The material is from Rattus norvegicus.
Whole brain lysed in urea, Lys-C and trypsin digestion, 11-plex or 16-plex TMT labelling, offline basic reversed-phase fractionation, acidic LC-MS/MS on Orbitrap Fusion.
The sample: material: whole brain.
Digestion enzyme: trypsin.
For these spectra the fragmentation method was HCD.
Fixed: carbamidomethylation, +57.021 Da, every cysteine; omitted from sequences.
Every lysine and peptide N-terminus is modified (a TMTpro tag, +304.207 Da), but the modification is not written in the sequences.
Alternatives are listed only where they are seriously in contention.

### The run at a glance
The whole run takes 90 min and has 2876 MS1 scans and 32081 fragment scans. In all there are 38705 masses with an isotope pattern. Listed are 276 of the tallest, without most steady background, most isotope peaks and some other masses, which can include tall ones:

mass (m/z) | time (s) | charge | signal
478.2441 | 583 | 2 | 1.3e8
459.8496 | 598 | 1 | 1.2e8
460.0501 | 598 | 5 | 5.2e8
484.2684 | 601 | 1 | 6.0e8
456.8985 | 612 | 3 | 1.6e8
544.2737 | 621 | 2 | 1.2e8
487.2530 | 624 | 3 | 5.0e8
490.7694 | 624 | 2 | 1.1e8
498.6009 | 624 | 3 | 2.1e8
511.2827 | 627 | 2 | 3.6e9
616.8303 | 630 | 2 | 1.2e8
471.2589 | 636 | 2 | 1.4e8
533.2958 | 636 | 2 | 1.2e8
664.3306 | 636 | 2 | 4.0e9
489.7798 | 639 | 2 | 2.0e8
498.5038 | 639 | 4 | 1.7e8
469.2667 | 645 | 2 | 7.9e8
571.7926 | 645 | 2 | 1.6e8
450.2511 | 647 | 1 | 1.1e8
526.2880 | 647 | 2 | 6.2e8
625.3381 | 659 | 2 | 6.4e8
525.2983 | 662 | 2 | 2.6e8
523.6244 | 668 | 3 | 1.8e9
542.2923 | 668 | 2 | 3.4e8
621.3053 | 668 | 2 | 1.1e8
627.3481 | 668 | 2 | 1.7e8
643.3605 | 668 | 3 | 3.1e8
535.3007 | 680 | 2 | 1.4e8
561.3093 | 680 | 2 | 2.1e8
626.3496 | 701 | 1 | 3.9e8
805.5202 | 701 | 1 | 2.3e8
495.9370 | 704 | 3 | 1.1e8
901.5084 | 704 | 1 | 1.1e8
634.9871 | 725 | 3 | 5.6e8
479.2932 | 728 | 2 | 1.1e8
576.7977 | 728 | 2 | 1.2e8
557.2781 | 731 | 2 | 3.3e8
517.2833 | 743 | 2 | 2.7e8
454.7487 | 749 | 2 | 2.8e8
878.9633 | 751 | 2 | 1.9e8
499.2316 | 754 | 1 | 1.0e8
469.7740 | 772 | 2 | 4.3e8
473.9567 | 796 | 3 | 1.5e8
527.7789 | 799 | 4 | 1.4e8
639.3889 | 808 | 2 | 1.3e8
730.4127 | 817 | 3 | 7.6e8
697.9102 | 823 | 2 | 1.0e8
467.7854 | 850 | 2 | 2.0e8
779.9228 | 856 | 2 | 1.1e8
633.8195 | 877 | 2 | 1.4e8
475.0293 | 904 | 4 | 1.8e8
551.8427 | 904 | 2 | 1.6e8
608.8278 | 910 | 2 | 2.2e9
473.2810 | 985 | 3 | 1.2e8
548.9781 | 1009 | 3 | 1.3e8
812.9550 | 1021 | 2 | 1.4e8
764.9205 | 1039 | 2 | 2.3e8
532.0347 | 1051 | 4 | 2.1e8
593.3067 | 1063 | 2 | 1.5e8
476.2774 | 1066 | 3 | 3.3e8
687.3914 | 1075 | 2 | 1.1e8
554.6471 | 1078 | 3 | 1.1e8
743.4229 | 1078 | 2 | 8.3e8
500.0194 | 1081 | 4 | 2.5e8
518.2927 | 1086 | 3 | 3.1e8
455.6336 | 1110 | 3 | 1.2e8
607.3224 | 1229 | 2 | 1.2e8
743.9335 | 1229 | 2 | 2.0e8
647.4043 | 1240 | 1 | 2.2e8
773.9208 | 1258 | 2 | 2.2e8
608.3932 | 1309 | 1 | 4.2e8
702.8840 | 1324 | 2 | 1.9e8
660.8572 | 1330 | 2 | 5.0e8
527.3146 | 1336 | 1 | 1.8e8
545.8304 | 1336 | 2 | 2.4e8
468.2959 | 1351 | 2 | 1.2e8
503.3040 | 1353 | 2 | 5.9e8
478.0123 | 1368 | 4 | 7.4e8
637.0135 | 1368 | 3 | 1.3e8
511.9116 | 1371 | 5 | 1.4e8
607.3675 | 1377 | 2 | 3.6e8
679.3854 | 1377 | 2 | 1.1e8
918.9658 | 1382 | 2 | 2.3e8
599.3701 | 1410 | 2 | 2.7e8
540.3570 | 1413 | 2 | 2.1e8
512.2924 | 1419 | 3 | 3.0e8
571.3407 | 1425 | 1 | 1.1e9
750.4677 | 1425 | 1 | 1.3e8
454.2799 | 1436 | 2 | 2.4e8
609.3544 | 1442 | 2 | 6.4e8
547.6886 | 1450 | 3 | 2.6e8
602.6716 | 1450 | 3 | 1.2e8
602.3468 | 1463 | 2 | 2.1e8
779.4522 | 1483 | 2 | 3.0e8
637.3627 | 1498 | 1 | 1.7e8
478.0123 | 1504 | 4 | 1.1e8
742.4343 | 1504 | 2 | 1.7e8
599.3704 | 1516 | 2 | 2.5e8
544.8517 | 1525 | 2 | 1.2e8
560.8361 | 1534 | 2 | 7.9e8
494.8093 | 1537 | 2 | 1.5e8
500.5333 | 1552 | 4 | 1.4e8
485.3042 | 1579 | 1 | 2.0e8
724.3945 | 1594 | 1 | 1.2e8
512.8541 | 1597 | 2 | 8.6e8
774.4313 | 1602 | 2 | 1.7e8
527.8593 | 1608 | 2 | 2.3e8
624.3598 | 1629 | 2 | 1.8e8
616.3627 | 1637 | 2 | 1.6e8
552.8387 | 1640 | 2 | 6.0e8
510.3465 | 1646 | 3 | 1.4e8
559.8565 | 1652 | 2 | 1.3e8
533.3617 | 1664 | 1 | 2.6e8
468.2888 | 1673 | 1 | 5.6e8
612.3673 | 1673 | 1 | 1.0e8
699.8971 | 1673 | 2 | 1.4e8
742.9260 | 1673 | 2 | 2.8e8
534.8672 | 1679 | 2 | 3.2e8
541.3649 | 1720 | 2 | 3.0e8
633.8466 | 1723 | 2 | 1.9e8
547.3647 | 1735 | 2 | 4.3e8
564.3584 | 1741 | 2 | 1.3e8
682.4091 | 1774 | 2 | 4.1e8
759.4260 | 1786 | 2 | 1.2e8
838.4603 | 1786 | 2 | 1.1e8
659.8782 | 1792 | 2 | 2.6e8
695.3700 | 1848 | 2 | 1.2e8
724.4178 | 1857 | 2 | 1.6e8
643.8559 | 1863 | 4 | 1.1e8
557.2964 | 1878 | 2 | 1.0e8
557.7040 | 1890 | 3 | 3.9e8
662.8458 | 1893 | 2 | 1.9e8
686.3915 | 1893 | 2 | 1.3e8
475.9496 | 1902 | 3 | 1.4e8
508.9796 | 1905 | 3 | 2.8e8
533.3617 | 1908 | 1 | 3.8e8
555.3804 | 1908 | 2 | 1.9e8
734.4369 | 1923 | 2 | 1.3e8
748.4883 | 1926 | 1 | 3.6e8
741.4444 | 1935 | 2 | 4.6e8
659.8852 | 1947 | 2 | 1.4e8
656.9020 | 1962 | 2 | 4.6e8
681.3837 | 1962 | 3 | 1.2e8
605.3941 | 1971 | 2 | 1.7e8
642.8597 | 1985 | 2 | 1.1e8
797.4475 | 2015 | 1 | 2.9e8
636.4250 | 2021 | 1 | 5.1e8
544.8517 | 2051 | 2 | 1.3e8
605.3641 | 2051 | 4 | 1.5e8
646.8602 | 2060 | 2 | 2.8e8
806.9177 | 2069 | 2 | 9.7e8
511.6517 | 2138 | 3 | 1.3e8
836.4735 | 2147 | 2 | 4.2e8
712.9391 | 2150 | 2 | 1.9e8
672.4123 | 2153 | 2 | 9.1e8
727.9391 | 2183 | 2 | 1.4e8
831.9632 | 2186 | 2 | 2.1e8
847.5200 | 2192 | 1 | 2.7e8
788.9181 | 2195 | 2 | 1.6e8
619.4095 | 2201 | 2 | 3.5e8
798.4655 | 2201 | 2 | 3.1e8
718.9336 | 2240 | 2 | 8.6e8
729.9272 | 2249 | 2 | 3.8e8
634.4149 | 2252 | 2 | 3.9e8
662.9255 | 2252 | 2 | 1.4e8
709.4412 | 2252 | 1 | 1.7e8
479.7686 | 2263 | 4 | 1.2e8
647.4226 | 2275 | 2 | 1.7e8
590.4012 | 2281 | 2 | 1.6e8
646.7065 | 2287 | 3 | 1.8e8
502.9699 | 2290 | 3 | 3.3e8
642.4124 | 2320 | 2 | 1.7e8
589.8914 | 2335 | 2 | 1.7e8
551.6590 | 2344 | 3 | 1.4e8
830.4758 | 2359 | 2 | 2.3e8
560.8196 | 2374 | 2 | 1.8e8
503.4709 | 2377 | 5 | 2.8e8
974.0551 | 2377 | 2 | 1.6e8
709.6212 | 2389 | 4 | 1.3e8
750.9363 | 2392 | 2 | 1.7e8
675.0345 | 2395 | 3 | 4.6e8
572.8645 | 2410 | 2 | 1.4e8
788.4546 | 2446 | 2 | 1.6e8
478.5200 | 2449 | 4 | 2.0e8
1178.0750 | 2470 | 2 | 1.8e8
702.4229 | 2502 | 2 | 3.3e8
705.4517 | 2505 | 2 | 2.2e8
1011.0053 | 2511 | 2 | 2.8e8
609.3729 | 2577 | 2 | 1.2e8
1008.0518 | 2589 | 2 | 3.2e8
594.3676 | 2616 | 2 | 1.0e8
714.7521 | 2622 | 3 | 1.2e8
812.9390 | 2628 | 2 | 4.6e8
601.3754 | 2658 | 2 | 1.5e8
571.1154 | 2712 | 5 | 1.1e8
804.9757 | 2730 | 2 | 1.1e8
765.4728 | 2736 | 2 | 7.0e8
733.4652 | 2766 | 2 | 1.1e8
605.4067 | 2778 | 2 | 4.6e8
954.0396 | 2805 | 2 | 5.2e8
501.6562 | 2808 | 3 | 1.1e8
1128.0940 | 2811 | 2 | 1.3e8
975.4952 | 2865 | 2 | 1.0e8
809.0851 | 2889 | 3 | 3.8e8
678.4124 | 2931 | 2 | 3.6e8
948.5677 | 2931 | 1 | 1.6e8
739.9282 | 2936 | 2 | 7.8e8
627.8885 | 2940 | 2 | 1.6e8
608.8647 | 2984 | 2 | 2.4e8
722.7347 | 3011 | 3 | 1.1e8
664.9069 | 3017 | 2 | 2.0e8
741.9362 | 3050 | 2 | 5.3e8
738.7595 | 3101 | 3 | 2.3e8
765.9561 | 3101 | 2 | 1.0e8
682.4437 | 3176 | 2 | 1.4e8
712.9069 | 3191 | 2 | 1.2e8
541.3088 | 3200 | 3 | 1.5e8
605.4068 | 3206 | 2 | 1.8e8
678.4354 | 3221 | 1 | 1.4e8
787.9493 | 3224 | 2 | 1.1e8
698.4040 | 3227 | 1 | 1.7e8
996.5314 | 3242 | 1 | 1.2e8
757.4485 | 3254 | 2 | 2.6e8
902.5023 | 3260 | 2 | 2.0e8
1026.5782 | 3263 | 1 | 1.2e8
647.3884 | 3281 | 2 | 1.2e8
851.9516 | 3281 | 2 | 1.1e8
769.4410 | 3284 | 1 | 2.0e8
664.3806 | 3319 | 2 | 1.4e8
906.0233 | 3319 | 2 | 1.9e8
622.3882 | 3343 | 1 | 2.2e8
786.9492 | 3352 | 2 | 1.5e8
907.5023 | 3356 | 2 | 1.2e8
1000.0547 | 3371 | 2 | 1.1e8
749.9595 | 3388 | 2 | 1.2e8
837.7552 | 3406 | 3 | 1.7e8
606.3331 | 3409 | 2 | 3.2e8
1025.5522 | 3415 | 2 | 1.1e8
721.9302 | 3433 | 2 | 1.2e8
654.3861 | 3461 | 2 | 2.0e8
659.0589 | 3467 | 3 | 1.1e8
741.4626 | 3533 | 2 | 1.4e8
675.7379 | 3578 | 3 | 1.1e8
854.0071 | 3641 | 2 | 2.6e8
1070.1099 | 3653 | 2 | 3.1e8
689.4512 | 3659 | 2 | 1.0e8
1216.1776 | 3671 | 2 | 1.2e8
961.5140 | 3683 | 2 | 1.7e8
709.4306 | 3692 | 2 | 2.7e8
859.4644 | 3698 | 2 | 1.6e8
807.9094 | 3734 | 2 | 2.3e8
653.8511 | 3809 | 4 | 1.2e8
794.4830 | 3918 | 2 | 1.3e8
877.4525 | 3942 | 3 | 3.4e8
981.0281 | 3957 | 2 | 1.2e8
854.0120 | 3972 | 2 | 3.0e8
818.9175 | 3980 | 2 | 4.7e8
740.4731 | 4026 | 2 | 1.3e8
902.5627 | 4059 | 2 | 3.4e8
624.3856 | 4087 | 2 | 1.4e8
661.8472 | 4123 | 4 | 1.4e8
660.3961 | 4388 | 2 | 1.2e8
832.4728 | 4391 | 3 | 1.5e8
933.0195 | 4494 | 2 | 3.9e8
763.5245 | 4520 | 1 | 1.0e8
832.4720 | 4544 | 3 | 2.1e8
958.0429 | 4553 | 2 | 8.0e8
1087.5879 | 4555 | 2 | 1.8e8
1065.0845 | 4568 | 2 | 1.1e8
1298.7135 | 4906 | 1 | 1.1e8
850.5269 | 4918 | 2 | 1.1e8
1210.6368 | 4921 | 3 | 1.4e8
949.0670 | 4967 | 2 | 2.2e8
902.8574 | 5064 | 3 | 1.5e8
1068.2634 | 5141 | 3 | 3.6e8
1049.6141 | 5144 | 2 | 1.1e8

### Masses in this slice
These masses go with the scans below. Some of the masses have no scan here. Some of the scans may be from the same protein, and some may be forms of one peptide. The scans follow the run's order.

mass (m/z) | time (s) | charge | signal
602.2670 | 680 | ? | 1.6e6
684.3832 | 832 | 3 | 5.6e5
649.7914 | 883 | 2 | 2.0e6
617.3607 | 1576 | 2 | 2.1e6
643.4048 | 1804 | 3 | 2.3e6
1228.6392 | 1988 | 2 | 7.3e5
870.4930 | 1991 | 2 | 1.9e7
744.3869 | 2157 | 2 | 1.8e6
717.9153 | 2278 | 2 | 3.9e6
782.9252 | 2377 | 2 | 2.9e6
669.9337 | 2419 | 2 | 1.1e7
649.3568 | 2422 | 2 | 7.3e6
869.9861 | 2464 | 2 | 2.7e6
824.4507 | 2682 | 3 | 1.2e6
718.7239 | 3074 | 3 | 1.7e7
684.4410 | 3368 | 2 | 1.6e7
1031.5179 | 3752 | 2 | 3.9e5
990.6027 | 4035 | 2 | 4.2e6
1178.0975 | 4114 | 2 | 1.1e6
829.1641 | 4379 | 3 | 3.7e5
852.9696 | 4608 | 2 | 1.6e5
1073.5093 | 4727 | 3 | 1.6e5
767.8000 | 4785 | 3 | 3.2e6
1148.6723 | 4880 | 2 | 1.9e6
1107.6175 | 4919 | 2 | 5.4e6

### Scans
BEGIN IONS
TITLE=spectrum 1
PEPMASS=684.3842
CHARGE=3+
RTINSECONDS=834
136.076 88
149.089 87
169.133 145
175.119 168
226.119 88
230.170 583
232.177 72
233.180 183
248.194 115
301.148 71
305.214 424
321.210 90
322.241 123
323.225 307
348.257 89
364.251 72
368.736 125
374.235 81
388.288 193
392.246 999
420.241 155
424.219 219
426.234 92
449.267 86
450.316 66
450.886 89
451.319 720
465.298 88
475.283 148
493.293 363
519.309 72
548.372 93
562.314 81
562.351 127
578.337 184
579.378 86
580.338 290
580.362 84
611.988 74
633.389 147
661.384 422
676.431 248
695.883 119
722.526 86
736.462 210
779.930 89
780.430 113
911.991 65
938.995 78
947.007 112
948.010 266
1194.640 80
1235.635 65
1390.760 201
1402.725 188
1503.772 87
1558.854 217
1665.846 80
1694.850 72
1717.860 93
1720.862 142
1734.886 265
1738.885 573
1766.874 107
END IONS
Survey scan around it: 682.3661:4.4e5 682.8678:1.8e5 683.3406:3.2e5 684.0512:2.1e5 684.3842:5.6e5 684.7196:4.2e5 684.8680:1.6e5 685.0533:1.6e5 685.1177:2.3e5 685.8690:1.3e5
Possible peptides:
1) STPAPVNQTDREK [near certain, 99%]
Marked peaks: y1 = 451.319; y2 = 580.362; y3 = 736.462; y3^2+ = 368.736; y7 = 1194.640; y9 = 1390.760; y9^2+ = 695.883; y11 = 1558.854; y11^2+ = 779.930; b1 = 392.246; b2 = 493.293; b4 = 661.384; b2-H2O = 475.283; a1 = 364.251; a2 = 465.298; a3 = 562.351; a4 = 633.389; tag ion = 305.214; y11^2+ M+1 = 780.430

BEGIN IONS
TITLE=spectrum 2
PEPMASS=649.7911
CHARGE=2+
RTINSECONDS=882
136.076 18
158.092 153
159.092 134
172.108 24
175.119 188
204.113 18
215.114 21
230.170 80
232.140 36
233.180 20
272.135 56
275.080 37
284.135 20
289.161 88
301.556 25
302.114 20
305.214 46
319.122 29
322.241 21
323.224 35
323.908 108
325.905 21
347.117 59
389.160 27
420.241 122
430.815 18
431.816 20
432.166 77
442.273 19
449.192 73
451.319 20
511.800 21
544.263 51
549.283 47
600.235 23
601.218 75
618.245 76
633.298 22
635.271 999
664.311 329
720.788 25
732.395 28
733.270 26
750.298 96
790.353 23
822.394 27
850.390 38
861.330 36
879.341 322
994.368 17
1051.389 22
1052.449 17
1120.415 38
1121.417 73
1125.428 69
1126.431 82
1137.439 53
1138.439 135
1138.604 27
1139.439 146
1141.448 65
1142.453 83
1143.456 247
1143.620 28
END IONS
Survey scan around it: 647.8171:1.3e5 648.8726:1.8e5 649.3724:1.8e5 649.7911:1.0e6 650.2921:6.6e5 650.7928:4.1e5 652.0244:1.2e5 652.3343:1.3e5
Possible peptides:
1) DEDWCGGR [near certain, 99%]
Marked peaks: y1 = 175.119; y2 = 232.140; y3 = 289.161; y4 = 449.192; y5 = 635.271; y6 = 750.298; y7 = 879.341; b1 = 420.241; b2 = 549.283; b3 = 664.311; b4 = 850.390; y1-NH3 = 158.092; y2-NH3 = 215.114; y3-NH3 = 272.135; y4-NH3 = 432.166; y5-NH3 = 618.245; y6-NH3 = 733.270; y7-H2O = 861.330; a4 = 822.394; int CGG = 275.080; int DW = 302.114; int WC-CO = 319.122; int WC = 347.117; imm W = 159.092; tag ion = 305.214

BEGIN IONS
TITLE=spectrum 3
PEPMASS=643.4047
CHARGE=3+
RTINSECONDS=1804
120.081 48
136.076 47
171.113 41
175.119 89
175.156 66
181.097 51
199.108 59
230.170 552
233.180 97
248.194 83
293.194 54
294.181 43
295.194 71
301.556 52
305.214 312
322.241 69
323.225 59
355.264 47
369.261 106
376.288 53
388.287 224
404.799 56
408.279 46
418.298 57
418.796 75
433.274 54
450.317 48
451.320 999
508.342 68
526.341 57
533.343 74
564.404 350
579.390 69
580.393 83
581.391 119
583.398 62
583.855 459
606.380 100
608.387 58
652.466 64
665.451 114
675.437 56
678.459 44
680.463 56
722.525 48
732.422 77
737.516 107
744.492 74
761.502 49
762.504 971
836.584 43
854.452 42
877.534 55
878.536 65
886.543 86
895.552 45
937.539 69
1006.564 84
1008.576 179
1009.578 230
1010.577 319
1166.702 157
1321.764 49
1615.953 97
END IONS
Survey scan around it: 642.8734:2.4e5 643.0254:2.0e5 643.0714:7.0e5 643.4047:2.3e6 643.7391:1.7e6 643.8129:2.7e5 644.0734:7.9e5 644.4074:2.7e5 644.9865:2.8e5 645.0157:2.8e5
Possible peptides:
1) KVTNDPTIK [near certain, 99%]
Marked peaks: y1 = 451.320; y2 = 564.404; y3 = 665.451; y4 = 762.504; y5 = 877.534; b1 = 737.516; b1^2+ = 369.261; b2 = 836.584; b2^2+ = 418.796; b4^2+ = 526.341; b5 = 1166.702; b5^2+ = 583.855; y4-H2O = 744.492; int PT-CO = 171.113; int PT-H2O = 181.097; int PT = 199.108; tag ion = 305.214

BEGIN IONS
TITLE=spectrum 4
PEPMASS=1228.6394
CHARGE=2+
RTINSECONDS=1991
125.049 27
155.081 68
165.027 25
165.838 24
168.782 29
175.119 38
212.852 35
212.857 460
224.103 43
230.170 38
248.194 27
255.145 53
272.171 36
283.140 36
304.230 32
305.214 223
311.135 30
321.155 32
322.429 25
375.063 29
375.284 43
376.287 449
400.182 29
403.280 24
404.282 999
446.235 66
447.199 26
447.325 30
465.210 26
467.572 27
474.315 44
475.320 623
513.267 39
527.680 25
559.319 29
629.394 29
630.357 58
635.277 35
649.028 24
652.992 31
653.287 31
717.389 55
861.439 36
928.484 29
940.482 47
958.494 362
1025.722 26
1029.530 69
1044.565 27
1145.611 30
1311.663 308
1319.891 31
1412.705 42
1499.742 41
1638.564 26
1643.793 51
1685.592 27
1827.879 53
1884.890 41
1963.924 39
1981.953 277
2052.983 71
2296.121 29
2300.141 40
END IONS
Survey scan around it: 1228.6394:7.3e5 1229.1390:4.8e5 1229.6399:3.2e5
Possible peptides:
1) VAPGPSSGSTPGQAPGSSALSSPR [near certain, 99%]
Marked peaks: y1 = 175.119; y2 = 272.171; y4 = 446.235; y5 = 559.319; y6 = 630.357; y7 = 717.389; y9 = 861.439; y10 = 958.494; y11 = 1029.530; y14 = 1311.663; y15 = 1412.705; y16 = 1499.742; y18 = 1643.793; y20 = 1827.879; y21 = 1884.890; y22 = 1981.953; y23 = 2052.983; b1 = 404.282; b2 = 475.320; b4 = 629.394; b9 = 1044.565; b10 = 1145.611; y2-NH3 = 255.145; y10-H2O = 940.482; a1 = 376.287; a2 = 447.325; int PG = 155.081; int PGQ = 283.140; int PGSSA = 400.182; int PGSSAL = 513.267; tag ion = 305.214

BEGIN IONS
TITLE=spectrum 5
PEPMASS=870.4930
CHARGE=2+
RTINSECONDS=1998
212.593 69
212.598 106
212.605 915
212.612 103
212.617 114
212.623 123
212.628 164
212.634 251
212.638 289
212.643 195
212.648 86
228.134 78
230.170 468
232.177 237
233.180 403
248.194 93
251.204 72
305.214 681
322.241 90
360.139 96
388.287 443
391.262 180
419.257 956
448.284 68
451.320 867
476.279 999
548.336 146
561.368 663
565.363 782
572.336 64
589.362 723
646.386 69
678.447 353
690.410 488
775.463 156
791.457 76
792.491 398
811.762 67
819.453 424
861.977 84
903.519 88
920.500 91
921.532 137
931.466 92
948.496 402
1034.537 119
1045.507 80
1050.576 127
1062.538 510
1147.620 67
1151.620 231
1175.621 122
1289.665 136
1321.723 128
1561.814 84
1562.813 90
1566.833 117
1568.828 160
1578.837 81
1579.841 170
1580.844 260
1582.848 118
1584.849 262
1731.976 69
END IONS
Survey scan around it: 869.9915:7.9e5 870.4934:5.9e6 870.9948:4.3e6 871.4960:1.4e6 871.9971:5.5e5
Possible peptides:
1) NGITEENLNK [near certain, 99%]
Marked peaks: y1 = 451.320; y2 = 565.363; y3 = 678.447; y4 = 792.491; y5 = 921.532; y6 = 1050.576; y7 = 1151.620; y9 = 1321.723; b1 = 419.257; b2 = 476.279; b3 = 589.362; b4 = 690.410; b5 = 819.453; b6 = 948.496; b7 = 1062.538; b8 = 1175.621; b9 = 1289.665; y2-NH3 = 548.336; y4-NH3 = 775.463; y5-H2O = 903.519; b3-NH3 = 572.336; b6-NH3 = 931.466; b7-NH3 = 1045.507; a1 = 391.262; a2 = 448.284; a3 = 561.368; a5 = 791.457; a6 = 920.500; a7 = 1034.537; a8 = 1147.620; precursor-NH3^2+ = 861.977; int NL = 228.134; int TEE = 360.139; tag ion = 305.214

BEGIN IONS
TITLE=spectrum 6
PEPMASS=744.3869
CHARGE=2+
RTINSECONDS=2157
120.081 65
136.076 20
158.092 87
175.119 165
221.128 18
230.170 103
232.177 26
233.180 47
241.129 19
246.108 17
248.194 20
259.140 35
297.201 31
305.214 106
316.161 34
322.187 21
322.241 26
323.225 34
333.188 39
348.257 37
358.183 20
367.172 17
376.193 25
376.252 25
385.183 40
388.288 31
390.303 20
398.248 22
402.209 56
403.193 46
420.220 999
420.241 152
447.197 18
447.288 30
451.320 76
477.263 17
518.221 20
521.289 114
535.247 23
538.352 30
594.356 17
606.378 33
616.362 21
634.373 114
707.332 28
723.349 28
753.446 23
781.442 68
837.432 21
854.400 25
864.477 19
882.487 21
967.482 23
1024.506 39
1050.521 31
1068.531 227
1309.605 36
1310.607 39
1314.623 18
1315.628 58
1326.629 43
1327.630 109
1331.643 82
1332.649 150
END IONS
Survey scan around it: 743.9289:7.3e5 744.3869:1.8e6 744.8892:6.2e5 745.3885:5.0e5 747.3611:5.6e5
Possible peptides:
1) DTLFTADSGTR [near certain, 99%]
Marked peaks: y1 = 175.119; y3 = 333.188; y4 = 420.220; y5 = 535.247; y7 = 707.332; y8 = 854.400; y9 = 967.482; y10 = 1068.531; b1 = 420.241; b2 = 521.289; b3 = 634.373; b4 = 781.442; b5 = 882.487; y1-NH3 = 158.092; y2-NH3 = 259.140; y3-NH3 = 316.161; y4-H2O = 402.209; y4-NH3 = 403.193; y5-NH3 = 518.221; y10-H2O = 1050.521; b3-H2O = 616.362; b5-H2O = 864.477; a3 = 606.378; a4 = 753.446; int SGT = 246.108; imm F = 120.081; tag ion = 305.214

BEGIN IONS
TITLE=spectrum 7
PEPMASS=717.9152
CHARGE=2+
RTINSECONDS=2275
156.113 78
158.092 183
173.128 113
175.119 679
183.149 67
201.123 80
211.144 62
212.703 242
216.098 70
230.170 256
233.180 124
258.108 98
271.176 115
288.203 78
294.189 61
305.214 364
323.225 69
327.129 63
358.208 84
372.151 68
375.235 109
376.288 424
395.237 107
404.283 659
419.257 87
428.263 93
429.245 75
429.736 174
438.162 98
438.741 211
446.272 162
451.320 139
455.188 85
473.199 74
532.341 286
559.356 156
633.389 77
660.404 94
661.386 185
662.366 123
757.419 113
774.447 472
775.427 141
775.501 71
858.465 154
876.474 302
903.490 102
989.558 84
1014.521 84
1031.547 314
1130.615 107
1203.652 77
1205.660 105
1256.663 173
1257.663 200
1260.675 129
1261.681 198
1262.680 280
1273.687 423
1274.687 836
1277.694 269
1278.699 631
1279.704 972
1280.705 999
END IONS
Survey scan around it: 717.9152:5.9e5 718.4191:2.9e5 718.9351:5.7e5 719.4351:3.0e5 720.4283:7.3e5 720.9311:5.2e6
Possible peptides:
1) VQENTIASLR [near certain, 99%]
Marked peaks: y1 = 175.119; y2 = 288.203; y3 = 375.235; y4 = 446.272; y5 = 559.356; y6 = 660.404; y7 = 774.447; y8 = 903.490; y9 = 1031.547; b1 = 404.283; b2 = 532.341; b3 = 661.386; b4 = 775.427; b5 = 876.474; b6 = 989.558; y1-NH3 = 158.092; y2-NH3 = 271.176; y3-NH3 = 358.208; y4-H2O = 428.263; y4-NH3 = 429.245; y9-NH3 = 1014.521; b4-H2O = 757.419; b5-H2O = 858.465; a1 = 376.288; a3 = 633.389; int QEN = 372.151; int QENT = 473.199; tag ion = 305.214

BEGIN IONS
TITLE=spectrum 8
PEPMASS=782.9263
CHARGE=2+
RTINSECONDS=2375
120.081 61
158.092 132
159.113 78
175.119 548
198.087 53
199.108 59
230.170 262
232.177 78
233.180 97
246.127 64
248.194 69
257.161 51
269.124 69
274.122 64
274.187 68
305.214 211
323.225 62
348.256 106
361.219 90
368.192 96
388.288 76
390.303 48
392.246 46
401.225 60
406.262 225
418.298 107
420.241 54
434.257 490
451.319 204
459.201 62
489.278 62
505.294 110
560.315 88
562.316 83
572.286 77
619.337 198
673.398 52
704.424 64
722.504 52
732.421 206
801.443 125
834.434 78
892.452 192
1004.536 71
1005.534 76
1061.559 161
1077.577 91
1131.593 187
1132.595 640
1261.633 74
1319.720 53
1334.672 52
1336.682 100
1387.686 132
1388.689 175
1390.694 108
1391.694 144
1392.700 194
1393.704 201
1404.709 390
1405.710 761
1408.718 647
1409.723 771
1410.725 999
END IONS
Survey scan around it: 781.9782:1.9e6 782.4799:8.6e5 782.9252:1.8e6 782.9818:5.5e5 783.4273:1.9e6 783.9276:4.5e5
Possible peptides:
1) EAGGLCIAQSVR [near certain, 99%]
Marked peaks: y1 = 175.119; y2 = 274.187; y3 = 361.219; y4 = 489.278; y5 = 560.315; y6 = 673.398; y11 = 1131.593; b1 = 434.257; b2 = 505.294; b3 = 562.316; b4 = 619.337; b5 = 732.421; b6 = 892.452; b7 = 1005.534; y1-NH3 = 158.092; y2-NH3 = 257.161; a1 = 406.262; a5 = 704.424; tag ion = 305.214

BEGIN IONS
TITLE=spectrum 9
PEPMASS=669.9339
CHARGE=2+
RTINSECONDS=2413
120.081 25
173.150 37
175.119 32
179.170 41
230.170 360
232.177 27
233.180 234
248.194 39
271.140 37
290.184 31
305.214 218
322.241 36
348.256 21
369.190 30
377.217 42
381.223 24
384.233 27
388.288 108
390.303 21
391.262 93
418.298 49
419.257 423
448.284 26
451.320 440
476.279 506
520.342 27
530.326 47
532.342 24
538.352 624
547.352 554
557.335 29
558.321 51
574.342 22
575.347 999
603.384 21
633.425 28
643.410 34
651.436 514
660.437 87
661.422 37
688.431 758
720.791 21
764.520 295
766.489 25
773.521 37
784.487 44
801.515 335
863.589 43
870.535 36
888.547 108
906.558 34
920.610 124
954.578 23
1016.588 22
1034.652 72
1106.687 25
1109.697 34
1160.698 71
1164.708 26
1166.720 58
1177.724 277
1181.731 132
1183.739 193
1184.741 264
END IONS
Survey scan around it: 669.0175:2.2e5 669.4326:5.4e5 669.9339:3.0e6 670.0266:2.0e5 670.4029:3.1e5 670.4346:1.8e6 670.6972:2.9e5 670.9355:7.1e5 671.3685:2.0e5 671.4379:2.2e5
Possible peptides:
1) NGVILSK [near certain, 99%]
Marked peaks: y1 = 451.320; y2 = 538.352; y3 = 651.436; y4 = 764.520; y5 = 863.589; y6 = 920.610; b1 = 419.257; b2 = 476.279; b3 = 575.347; b4 = 688.431; b5 = 801.515; b6 = 888.547; y2-H2O = 520.342; y3-H2O = 633.425; b3-H2O = 557.335; b3-NH3 = 558.321; b5-NH3 = 784.487; b6-H2O = 870.535; a1 = 391.262; a2 = 448.284; a3 = 547.352; a4 = 660.437; a5 = 773.521; precursor-NH3^2+ = 661.422; tag ion = 305.214

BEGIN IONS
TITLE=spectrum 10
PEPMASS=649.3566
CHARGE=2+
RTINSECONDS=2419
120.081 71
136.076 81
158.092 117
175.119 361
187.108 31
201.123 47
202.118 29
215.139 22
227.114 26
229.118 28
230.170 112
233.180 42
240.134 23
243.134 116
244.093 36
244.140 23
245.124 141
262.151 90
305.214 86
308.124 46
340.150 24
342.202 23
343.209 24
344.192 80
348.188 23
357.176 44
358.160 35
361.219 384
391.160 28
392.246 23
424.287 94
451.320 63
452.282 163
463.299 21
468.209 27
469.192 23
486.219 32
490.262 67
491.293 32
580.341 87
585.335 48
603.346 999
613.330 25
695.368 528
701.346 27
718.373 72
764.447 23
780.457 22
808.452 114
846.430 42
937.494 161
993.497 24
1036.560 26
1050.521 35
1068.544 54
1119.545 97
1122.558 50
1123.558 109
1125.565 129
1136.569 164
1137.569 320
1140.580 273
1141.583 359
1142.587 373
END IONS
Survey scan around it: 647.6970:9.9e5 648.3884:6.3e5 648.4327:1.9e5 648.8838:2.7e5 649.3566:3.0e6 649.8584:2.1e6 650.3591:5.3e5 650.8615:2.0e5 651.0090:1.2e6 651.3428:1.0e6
Possible peptides:
1) FQDIEVSR [near certain, 99%]
Marked peaks: y1 = 175.119; y2 = 262.151; y3 = 361.219; y4 = 490.262; y5 = 603.346; y6 = 718.373; y7 = 846.430; b1 = 452.282; b2 = 580.341; b3 = 695.368; b4 = 808.452; b5 = 937.494; b6 = 1036.560; y1-NH3 = 158.092; y2-H2O = 244.140; y2-NH3 = 245.124; y3-H2O = 343.209; y3-NH3 = 344.192; y5-H2O = 585.335; y6-NH3 = 701.346; a1 = 424.287; a4 = 780.457; int VS = 187.108; int DI-CO = 201.123; int IE-CO = 215.139; int DI = 229.118; int IE = 243.134; int QD = 244.093; int DIE-H2O = 340.150; int IEV = 342.202; int QDI = 357.176; int DIE = 358.160; int QDIE = 486.219; imm F = 120.081; tag ion = 305.214

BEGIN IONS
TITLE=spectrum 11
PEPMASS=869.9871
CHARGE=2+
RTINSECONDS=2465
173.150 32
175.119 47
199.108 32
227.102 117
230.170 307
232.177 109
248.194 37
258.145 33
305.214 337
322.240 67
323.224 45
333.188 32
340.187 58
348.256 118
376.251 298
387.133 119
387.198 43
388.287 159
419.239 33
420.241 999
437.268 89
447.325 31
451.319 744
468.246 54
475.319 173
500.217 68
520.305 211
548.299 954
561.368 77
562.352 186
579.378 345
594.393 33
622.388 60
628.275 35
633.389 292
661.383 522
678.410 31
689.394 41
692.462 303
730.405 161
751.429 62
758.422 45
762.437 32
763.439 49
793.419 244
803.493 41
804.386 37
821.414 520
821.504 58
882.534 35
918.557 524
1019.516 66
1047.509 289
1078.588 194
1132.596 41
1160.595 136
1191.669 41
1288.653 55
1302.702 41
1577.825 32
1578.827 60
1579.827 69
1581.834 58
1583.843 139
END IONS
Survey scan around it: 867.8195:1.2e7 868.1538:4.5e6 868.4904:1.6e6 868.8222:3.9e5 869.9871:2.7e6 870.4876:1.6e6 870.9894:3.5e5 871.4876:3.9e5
Possible peptides:
1) DQICPEIQK [near certain, 99%]
Marked peaks: y1 = 451.319; y2 = 579.378; y3 = 692.462; y4 = 821.504; y5 = 918.557; y6 = 1078.588; y7 = 1191.669; b1 = 420.241; b2 = 548.299; b3 = 661.383; b4 = 821.414; b6 = 1047.509; b7 = 1160.595; b8 = 1288.653; y2-H2O = 561.368; y2-NH3 = 562.352; y4-H2O = 803.493; y8-NH3 = 1302.702; b4-NH3 = 804.386; a2 = 520.305; a3 = 633.389; a4 = 793.419; a6 = 1019.516; a7 = 1132.596; int PE-CO = 199.108; int PE = 227.102; int PEI = 340.187; int CPE = 387.133; int PEIQ = 468.246; int ICPE = 500.217; tag ion = 305.214

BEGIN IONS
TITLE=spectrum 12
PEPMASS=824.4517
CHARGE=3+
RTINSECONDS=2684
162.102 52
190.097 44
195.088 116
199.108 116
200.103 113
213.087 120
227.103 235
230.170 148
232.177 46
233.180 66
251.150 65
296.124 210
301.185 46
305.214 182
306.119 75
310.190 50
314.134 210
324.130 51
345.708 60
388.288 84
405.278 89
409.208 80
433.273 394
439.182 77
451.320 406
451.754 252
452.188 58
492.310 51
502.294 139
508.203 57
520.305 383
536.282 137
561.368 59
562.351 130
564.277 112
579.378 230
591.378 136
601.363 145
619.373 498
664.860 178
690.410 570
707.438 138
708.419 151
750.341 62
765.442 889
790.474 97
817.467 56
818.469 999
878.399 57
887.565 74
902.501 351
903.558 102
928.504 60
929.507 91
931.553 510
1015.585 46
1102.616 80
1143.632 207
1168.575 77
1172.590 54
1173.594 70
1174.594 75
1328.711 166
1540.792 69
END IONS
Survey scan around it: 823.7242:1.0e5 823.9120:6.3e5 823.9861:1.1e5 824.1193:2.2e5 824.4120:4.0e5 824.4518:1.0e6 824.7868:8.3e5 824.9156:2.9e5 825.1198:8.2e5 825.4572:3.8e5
Possible peptides:
1) QSVAQLPDPESLHGEQK [near certain, 99%]
Marked peaks: y1 = 451.320; y2 = 579.378; y3 = 708.419; y4 = 765.442; y5 = 902.501; y5^2+ = 451.754; y6 = 1015.585; y7 = 1102.616; y9 = 1328.711; y9^2+ = 664.860; y11 = 1540.792; b1 = 433.273; b2 = 520.305; b3 = 619.373; b4 = 690.410; b5 = 818.469; b6 = 931.553; b8 = 1143.632; y2-H2O = 561.368; y2-NH3 = 562.351; y3-H2O^2+ = 345.708; b2-H2O = 502.294; b3-H2O = 601.363; a1 = 405.278; a2 = 492.310; a3 = 591.378; a5 = 790.474; a6 = 903.558; int HG = 195.088; int PE-CO = 199.108; int AQ = 200.103; int PD = 213.087; int PE = 227.103; int LH = 251.150; int PES-H2O = 296.124; int HGE-H2O = 306.119; int PES = 314.134; int HGE = 324.130; int PDPE = 439.182; int HGEQ = 452.188; int PESLH = 564.277; tag ion = 305.214

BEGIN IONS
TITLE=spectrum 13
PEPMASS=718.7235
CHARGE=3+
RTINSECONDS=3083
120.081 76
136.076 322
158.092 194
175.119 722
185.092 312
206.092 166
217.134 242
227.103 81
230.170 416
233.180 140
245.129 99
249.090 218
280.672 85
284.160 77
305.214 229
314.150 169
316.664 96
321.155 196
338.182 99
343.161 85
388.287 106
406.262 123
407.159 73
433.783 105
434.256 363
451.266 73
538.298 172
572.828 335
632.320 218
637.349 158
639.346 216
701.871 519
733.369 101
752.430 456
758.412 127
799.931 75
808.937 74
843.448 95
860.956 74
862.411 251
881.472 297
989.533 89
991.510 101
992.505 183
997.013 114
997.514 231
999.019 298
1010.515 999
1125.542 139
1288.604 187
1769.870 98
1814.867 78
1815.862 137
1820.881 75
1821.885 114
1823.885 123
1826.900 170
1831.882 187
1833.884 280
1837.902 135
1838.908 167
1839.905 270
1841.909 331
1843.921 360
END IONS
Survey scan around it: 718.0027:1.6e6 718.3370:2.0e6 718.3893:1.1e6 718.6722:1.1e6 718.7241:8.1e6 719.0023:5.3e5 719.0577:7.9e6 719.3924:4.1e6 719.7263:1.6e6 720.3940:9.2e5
Possible peptides:
1) EKYDEEITSLYR [near certain, 99%]
Marked peaks: y1 = 175.119; y2 = 338.182; y3 = 451.266; y4 = 538.298; y5 = 639.346; y6 = 752.430; y7 = 881.472; y8 = 1010.515; y9 = 1125.542; y10 = 1288.604; y11^2+ = 860.956; b1 = 434.256; b2^2+ = 433.783; b4^2+ = 572.828; b5^2+ = 637.349; b6^2+ = 701.871; b7^2+ = 758.412; b8^2+ = 808.937; y1-NH3 = 158.092; y2-NH3 = 321.155; y8-H2O = 992.505; b8-H2O^2+ = 799.931; b9-H2O^2+ = 843.448; a1 = 406.262; imm Y = 136.076; tag ion = 305.214

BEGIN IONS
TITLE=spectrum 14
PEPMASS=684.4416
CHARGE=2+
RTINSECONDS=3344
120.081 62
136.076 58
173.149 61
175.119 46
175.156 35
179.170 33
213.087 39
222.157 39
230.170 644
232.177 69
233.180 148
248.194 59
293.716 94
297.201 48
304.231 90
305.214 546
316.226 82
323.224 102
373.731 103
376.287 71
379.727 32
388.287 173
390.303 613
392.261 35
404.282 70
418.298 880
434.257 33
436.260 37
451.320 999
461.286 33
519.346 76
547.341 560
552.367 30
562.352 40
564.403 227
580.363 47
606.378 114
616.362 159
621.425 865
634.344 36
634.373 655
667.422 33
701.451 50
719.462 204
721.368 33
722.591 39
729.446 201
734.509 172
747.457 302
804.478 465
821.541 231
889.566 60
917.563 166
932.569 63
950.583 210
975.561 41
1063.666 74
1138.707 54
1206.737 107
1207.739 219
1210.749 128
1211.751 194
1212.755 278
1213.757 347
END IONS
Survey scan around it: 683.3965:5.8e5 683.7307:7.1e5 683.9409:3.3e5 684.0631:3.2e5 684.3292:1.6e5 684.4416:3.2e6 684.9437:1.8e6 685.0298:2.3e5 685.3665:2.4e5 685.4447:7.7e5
Possible peptides:
1) IESIGLK [long shot, 30%]
2) IESLGIK [long shot, 30%]
3) LESLGLK [long shot, 30%]
Mass alone cannot separate the I and L versions.
Marked peaks (best match): y1 = 451.320; y2 = 564.403; y3 = 621.425; y4 = 734.509; y5 = 821.541; y6 = 950.583; b1 = 418.298; b2 = 547.341; b3 = 634.373; b4 = 747.457; b5 = 804.478; b6 = 917.563; y6-H2O = 932.569; b3-H2O = 616.362; b4-H2O = 729.446; a1 = 390.303; a2 = 519.346; a3 = 606.378; a4 = 719.462; a6 = 889.566; tag ion = 305.214

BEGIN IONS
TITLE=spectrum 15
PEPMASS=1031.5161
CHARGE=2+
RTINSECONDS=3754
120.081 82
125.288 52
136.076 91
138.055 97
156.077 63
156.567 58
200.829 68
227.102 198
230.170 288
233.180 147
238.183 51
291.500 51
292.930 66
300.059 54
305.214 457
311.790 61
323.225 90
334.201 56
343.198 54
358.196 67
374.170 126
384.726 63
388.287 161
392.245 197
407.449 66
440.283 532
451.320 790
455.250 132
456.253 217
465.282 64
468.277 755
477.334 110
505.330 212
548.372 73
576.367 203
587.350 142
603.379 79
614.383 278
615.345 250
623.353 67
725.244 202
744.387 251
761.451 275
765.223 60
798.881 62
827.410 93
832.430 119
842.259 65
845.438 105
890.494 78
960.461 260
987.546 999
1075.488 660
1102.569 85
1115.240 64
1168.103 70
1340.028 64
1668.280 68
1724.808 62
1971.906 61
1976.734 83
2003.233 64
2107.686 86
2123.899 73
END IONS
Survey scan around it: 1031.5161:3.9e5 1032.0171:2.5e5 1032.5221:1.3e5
Possible peptides:
1) YFETDDPEFYK [near certain, 99%]
Marked peaks: y1 = 451.320; y2 = 614.383; y3 = 761.451; y4 = 890.494; y5 = 987.546; y6 = 1102.569; b1 = 468.277; b2 = 615.345; b3 = 744.387; b4 = 845.438; b5 = 960.461; b6 = 1075.488; a1 = 440.283; a2 = 587.350; int PE = 227.102; int PEF = 374.170; imm F = 120.081; imm Y = 136.076; tag ion = 305.214

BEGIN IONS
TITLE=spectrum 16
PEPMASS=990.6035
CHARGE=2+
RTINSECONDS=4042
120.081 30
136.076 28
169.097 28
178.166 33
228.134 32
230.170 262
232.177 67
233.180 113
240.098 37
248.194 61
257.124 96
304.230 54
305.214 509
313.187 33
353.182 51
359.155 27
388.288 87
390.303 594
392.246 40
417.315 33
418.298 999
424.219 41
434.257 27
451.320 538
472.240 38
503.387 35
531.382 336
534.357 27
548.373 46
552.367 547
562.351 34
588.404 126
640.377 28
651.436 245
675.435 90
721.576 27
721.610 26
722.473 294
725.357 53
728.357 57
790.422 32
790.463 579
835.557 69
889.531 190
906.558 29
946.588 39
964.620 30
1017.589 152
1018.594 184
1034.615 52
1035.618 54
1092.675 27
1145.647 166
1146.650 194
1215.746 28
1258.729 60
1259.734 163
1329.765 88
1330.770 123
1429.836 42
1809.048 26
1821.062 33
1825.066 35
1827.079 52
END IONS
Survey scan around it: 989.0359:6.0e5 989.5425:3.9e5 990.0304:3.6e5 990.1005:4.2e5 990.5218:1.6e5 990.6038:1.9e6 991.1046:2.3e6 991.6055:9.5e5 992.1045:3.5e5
Possible peptides:
1) ILGSDVQQIAVTK [near certain, 99%]
Marked peaks: y1 = 451.320; y2 = 552.367; y3 = 651.436; y4 = 722.473; y5 = 835.557; b1 = 418.298; b2 = 531.382; b3 = 588.404; b4 = 675.435; b5 = 790.463; b6 = 889.531; b7 = 1017.589; b8 = 1145.647; b9 = 1258.729; b10 = 1329.765; y2-H2O = 534.357; y6-NH3 = 946.588; a1 = 390.303; a2 = 503.387; int VQ = 228.134; int QQ = 257.124; int QIA = 313.187; int GSDV = 359.155; tag ion = 305.214; b7 M+1 = 1018.594; b8 M+1 = 1146.650; b10 M+1 = 1330.770

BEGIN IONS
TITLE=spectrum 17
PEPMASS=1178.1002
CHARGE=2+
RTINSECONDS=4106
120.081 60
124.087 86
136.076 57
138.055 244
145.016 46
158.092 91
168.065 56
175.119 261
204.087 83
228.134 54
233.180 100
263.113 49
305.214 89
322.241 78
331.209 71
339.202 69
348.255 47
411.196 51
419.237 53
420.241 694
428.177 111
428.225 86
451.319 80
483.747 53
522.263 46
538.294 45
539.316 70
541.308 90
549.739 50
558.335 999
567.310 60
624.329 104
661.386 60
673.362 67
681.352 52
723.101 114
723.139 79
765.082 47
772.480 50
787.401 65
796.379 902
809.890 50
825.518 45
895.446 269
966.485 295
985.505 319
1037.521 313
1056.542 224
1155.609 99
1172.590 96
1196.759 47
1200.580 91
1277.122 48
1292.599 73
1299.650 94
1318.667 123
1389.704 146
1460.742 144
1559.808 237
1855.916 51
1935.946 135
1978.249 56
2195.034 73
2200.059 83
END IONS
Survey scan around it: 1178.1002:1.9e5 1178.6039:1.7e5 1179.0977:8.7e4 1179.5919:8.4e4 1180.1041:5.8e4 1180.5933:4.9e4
Possible peptides:
1) DFGGDVAAYVAPTNDLNGVR [near certain, 99%]
Marked peaks: y1 = 175.119; y3 = 331.209; y5 = 558.335; y6 = 673.362; y7 = 787.401; y9 = 985.505; y10 = 1056.542; y11 = 1155.609; y12 = 1318.667; y13 = 1389.704; y14 = 1460.742; y15 = 1559.808; y19 = 1935.946; b1 = 420.241; b2 = 567.310; b3 = 624.329; b4 = 681.352; b5 = 796.379; b6 = 895.446; b7 = 966.485; b8 = 1037.521; b9 = 1200.580; b10 = 1299.650; y1-NH3 = 158.092; y4-NH3 = 428.225; y5-NH3 = 541.308; a2 = 539.316; a9 = 1172.590; int LN = 228.134; int PTND = 428.177; imm F = 120.081; imm Y = 136.076; tag ion = 305.214

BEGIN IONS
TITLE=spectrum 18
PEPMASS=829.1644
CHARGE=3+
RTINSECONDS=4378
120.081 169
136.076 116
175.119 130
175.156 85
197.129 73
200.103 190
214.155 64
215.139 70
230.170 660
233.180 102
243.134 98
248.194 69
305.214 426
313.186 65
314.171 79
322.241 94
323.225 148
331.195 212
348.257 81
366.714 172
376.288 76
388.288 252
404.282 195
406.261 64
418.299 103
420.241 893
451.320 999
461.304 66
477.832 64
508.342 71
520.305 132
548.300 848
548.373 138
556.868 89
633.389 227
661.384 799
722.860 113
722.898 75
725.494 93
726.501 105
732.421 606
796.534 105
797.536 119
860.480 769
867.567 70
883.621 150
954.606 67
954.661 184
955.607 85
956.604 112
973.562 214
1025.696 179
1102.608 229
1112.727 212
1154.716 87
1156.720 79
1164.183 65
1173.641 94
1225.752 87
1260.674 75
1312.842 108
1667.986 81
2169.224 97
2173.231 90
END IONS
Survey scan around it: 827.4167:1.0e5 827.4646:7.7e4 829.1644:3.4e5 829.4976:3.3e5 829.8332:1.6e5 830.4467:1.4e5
Possible peptides:
1) DQIAQLEASLSAAKK [near certain, 99%]
Marked peaks: y1 = 451.320; y2 = 883.621; y3 = 954.661; y3^2+ = 477.832; y4 = 1025.696; y5 = 1112.727; y5^2+ = 556.868; y7 = 1312.842; b1 = 420.241; b2 = 548.300; b3 = 661.384; b4 = 732.421; b5 = 860.480; b6 = 973.562; b7 = 1102.608; b8 = 1173.641; b9 = 1260.674; a2 = 520.305; a3 = 633.389; int AQ = 200.103; int LE-CO = 215.139; int LE = 243.134; int QIA = 313.186; int LEA = 314.171; tag ion = 305.214

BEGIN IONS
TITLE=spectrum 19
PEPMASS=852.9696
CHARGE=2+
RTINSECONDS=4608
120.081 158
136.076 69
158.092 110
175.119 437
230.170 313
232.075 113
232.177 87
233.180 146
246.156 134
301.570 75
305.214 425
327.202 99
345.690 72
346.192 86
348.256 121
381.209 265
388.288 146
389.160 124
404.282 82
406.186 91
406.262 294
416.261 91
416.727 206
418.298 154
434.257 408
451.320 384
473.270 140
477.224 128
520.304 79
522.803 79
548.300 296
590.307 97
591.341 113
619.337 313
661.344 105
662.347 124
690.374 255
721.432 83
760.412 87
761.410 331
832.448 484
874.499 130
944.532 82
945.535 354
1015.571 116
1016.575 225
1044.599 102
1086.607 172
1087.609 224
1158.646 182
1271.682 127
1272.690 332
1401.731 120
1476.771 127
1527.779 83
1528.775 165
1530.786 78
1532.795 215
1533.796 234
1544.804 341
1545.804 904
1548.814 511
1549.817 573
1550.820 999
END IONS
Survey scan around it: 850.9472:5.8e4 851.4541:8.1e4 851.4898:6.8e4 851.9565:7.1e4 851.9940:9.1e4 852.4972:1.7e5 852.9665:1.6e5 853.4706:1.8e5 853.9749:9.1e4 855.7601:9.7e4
Possible peptides:
1) ENAAAALVALACAR [near certain, 99%]
Marked peaks: y1 = 175.119; y2 = 246.156; y3 = 406.186; y4 = 477.224; y5 = 590.307; y6 = 661.344; y7 = 760.412; y9 = 944.532; y10 = 1015.571; y11 = 1086.607; y13 = 1271.682; b1 = 434.257; b2 = 548.300; b3 = 619.337; b4 = 690.374; b5 = 761.410; b6 = 832.448; b7 = 945.535; b8 = 1044.599; y1-NH3 = 158.092; y3-NH3 = 389.160; a1 = 406.262; a2 = 520.304; a3 = 591.341; int AAAL = 327.202; tag ion = 305.214; y11 M+1 = 1087.609

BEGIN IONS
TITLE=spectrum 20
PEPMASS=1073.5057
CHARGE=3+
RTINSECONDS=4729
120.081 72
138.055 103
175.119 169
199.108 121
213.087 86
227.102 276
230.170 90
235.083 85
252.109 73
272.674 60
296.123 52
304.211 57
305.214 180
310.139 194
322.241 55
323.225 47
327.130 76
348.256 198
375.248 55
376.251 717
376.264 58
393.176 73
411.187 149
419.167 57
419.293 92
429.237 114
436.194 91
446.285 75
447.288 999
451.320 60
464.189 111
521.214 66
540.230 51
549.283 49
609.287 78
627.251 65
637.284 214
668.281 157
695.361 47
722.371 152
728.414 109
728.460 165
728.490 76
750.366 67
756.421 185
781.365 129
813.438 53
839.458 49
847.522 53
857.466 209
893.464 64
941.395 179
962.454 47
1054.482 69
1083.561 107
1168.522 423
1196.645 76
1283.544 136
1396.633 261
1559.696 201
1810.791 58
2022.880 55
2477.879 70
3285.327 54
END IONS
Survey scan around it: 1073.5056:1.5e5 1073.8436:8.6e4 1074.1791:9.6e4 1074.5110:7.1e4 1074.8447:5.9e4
Possible peptides:
1) AAPPDTPEIPDNHYLDNLCIFCGER [very likely, 90%]
Marked peaks: y1 = 175.119; y4 = 521.214; y5 = 668.281; y6 = 781.365; y7 = 941.395; y8 = 1054.482; y9 = 1168.522; y10 = 1283.544; y11 = 1396.633; y12 = 1559.696; y14 = 1810.791; y16 = 2022.880; b1 = 376.251; b2 = 447.288; b5 = 756.421; b6 = 857.466; b8 = 1083.561; b9 = 1196.645; b6-H2O = 839.458; a1 = 348.256; a2 = 419.293; int TP = 199.108; int PD = 213.087; int PE = 227.102; int NH = 252.109; int PPD = 310.139; int PDN = 327.130; int PPDT = 411.187; int PDNH = 464.189; int PDTPE = 540.230; int PDNHY = 627.251; int PPDTPE = 637.284; imm F = 120.081; tag ion = 305.214

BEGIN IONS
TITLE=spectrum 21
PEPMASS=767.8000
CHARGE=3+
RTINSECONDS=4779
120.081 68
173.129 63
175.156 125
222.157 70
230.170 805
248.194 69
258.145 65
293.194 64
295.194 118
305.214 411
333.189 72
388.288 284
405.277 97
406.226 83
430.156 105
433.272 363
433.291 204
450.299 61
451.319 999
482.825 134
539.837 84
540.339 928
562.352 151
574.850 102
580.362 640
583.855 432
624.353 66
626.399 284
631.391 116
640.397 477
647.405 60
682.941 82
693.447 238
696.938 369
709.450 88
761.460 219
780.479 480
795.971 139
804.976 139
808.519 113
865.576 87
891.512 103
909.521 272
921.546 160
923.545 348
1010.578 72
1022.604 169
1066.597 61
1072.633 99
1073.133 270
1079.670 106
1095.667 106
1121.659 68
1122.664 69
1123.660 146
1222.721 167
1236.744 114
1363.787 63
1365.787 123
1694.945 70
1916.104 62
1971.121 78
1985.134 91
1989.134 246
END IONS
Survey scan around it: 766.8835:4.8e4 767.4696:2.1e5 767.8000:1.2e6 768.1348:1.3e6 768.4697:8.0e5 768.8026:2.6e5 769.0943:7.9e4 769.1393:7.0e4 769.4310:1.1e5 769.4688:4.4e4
Possible peptides:
1) QKVDSLLESLEK [near certain, 99%]
Marked peaks: y1 = 451.319; y2 = 580.362; y3 = 693.447; y4 = 780.479; y5 = 909.521; y6 = 1022.604; y8 = 1222.721; b1 = 433.272; b2 = 865.576; b2^2+ = 433.291; b3^2+ = 482.825; b4 = 1079.670; b4^2+ = 540.339; b5^2+ = 583.855; b6^2+ = 640.397; b7^2+ = 696.938; b8^2+ = 761.460; b9^2+ = 804.976; y2-H2O = 562.352; y5-H2O = 891.512; b5-H2O^2+ = 574.850; b6-H2O^2+ = 631.391; b9-H2O^2+ = 795.971; a1 = 405.277; int KVD = 647.405; tag ion = 305.214

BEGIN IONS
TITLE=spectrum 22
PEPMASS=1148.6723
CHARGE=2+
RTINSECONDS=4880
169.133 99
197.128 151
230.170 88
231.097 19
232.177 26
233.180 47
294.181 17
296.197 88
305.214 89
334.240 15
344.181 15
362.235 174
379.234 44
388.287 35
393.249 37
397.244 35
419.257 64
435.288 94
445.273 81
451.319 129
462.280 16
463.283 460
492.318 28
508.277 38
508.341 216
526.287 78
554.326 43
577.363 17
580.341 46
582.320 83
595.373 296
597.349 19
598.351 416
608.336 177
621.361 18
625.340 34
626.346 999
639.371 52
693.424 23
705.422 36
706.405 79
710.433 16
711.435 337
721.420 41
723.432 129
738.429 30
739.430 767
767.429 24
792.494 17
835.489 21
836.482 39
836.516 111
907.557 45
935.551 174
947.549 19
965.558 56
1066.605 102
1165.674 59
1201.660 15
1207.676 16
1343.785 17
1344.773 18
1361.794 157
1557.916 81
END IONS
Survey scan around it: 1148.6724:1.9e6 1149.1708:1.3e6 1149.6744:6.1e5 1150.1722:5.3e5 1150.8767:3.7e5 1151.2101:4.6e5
Possible peptides:
1) GTYIPVPVVTELQSGK [near certain, 99%]
Marked peaks: y1 = 451.319; y2 = 508.341; y3 = 595.373; y4 = 723.432; y5 = 836.516; y6 = 965.558; y7 = 1066.605; y8 = 1165.674; y10 = 1361.794; y12 = 1557.916; b1 = 362.235; b2 = 463.283; b3 = 626.346; b4 = 739.430; b5 = 836.482; b6 = 935.551; y3-H2O = 577.363; y4-H2O = 705.422; y4-NH3 = 706.405; y6-H2O = 947.549; y10-H2O = 1343.785; y10-NH3 = 1344.773; b2-H2O = 445.273; b3-H2O = 608.336; b4-H2O = 721.420; a1 = 334.240; a2 = 435.288; a3 = 598.351; a4 = 711.435; a6 = 907.557; int PV-CO = 169.133; int PV = 197.128; int TE = 231.097; int PVP = 294.181; int VPV = 296.197; int TEL = 344.181; int PVPV = 393.249; int PVVT = 397.244; int PVPVV = 492.318; int PVVTE = 526.287; int PVVTEL = 639.371; tag ion = 305.214

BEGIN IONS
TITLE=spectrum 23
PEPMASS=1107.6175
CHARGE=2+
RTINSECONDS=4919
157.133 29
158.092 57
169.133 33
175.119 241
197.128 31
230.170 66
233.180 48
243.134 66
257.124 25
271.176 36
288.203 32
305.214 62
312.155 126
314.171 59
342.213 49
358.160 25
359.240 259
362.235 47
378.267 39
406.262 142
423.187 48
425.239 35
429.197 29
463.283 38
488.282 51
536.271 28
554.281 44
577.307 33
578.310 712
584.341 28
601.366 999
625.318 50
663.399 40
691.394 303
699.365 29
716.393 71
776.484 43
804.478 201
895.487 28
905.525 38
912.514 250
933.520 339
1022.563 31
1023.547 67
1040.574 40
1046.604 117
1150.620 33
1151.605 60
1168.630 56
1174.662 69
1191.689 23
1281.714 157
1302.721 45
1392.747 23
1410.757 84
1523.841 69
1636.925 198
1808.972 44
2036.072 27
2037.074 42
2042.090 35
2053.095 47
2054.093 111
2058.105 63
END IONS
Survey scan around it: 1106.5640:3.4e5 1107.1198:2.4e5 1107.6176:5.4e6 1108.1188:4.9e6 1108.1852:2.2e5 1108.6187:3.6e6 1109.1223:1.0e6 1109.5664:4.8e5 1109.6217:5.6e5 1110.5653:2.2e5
Possible peptides:
1) TGDLLEIQQPVDLEALR [near certain, 99%]
Marked peaks: y1 = 175.119; y2 = 288.203; y3 = 359.240; y4 = 488.282; y5 = 601.366; y6 = 716.393; y8 = 912.514; y9 = 1040.574; y10 = 1168.630; y11 = 1281.714; y12 = 1410.757; y13 = 1523.841; y14 = 1636.925; y16 = 1808.972; b1 = 406.262; b2 = 463.283; b3 = 578.310; b4 = 691.394; b5 = 804.478; b6 = 933.520; b7 = 1046.604; b8 = 1174.662; b9 = 1302.721; y1-NH3 = 158.092; y2-NH3 = 271.176; y3-NH3 = 342.213; y5-NH3 = 584.341; y6-NH3 = 699.365; y8-NH3 = 895.487; y9-H2O = 1022.563; y9-NH3 = 1023.547; y10-H2O = 1150.620; y10-NH3 = 1151.605; y12-H2O = 1392.747; a1 = 378.267; a4 = 663.399; a5 = 776.484; a6 = 905.525; int PV-CO = 169.133; int PV = 197.128; int LE = 243.134; int QQ = 257.124; int PVD = 312.155; int LEA = 314.171; int DLE = 358.160; int PVDL = 425.239; int DLEA = 429.197; int PVDLE = 554.281; int PVDLEA = 625.318; tag ion = 305.214

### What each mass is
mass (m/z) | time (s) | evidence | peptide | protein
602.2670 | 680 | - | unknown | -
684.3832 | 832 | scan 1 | STPAPVNQTDREK | Nav1
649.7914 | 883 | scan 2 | DEDWCGGR | Kalrn
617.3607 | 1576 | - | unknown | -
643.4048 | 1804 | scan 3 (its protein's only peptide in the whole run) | KVTNDPTIK | Map7 (rests on one peptide)
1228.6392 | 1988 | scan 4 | VAPGPSSGSTPGQAPGSSALSSPR | Nav1
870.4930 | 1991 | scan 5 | NGITEENLNK | Stxbp1
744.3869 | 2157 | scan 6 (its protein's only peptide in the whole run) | DTLFTADSGTR | Col14a1 (rests on one peptide)
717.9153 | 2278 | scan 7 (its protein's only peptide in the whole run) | VQENTIASLR | Gpcpd1 (rests on one peptide)
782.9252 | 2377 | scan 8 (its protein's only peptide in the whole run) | EAGGLCIAQSVR | Grm7 (rests on one peptide)
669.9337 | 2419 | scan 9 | NGVILSK | Tagln
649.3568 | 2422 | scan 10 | FQDIEVSR | Lgi2
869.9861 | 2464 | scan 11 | DQICPEIQK | Hectd4
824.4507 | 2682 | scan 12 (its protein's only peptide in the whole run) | QSVAQLPDPESLHGEQK | Usp20 (rests on one peptide)
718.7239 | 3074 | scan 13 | EKYDEEITSLYR | Kif5c
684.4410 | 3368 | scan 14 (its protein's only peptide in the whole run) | IESIGLK (I or L uncertain) | Med23 (or a close relative) (rests on one peptide)
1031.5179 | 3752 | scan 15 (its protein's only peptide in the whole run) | YFETDDPEFYK | Arel1 (rests on one peptide)
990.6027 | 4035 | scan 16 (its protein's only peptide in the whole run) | ILGSDVQQIAVTK | Plg (rests on one peptide)
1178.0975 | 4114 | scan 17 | DFGGDVAAYVAPTNDLNGVR | Cluh
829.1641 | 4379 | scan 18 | DQIAQLEASLSAAKK | Lmnb1
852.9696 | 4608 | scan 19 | ENAAAALVALACAR | Hectd4
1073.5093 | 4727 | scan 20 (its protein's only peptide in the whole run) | AAPPDTPEIPDNHYLDNLCIFCGER | Cep104 (rests on one peptide)
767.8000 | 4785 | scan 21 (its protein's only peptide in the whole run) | QKVDSLLESLEK | Hnrnpc (rests on one peptide)
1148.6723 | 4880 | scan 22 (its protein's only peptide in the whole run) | GTYIPVPVVTELQSGK | F13a1 (rests on one peptide)
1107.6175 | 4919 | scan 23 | TGDLLEIQQPVDLEALR | Oplah

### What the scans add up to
- Scans 1 and 4: 2 peptides of Neuron navigator 1 (Nav1, D4A5I4). These scans cover residues 1005-1017 and 1636-1659 of its 2152 residues.
- Scans 11 and 19: 2 peptides of HECT domain E3 ubiquitin protein ligase 4 (Hectd4, A0A8I5ZZM0). These scans cover residues 303-316 and 843-851 of its 4506 residues.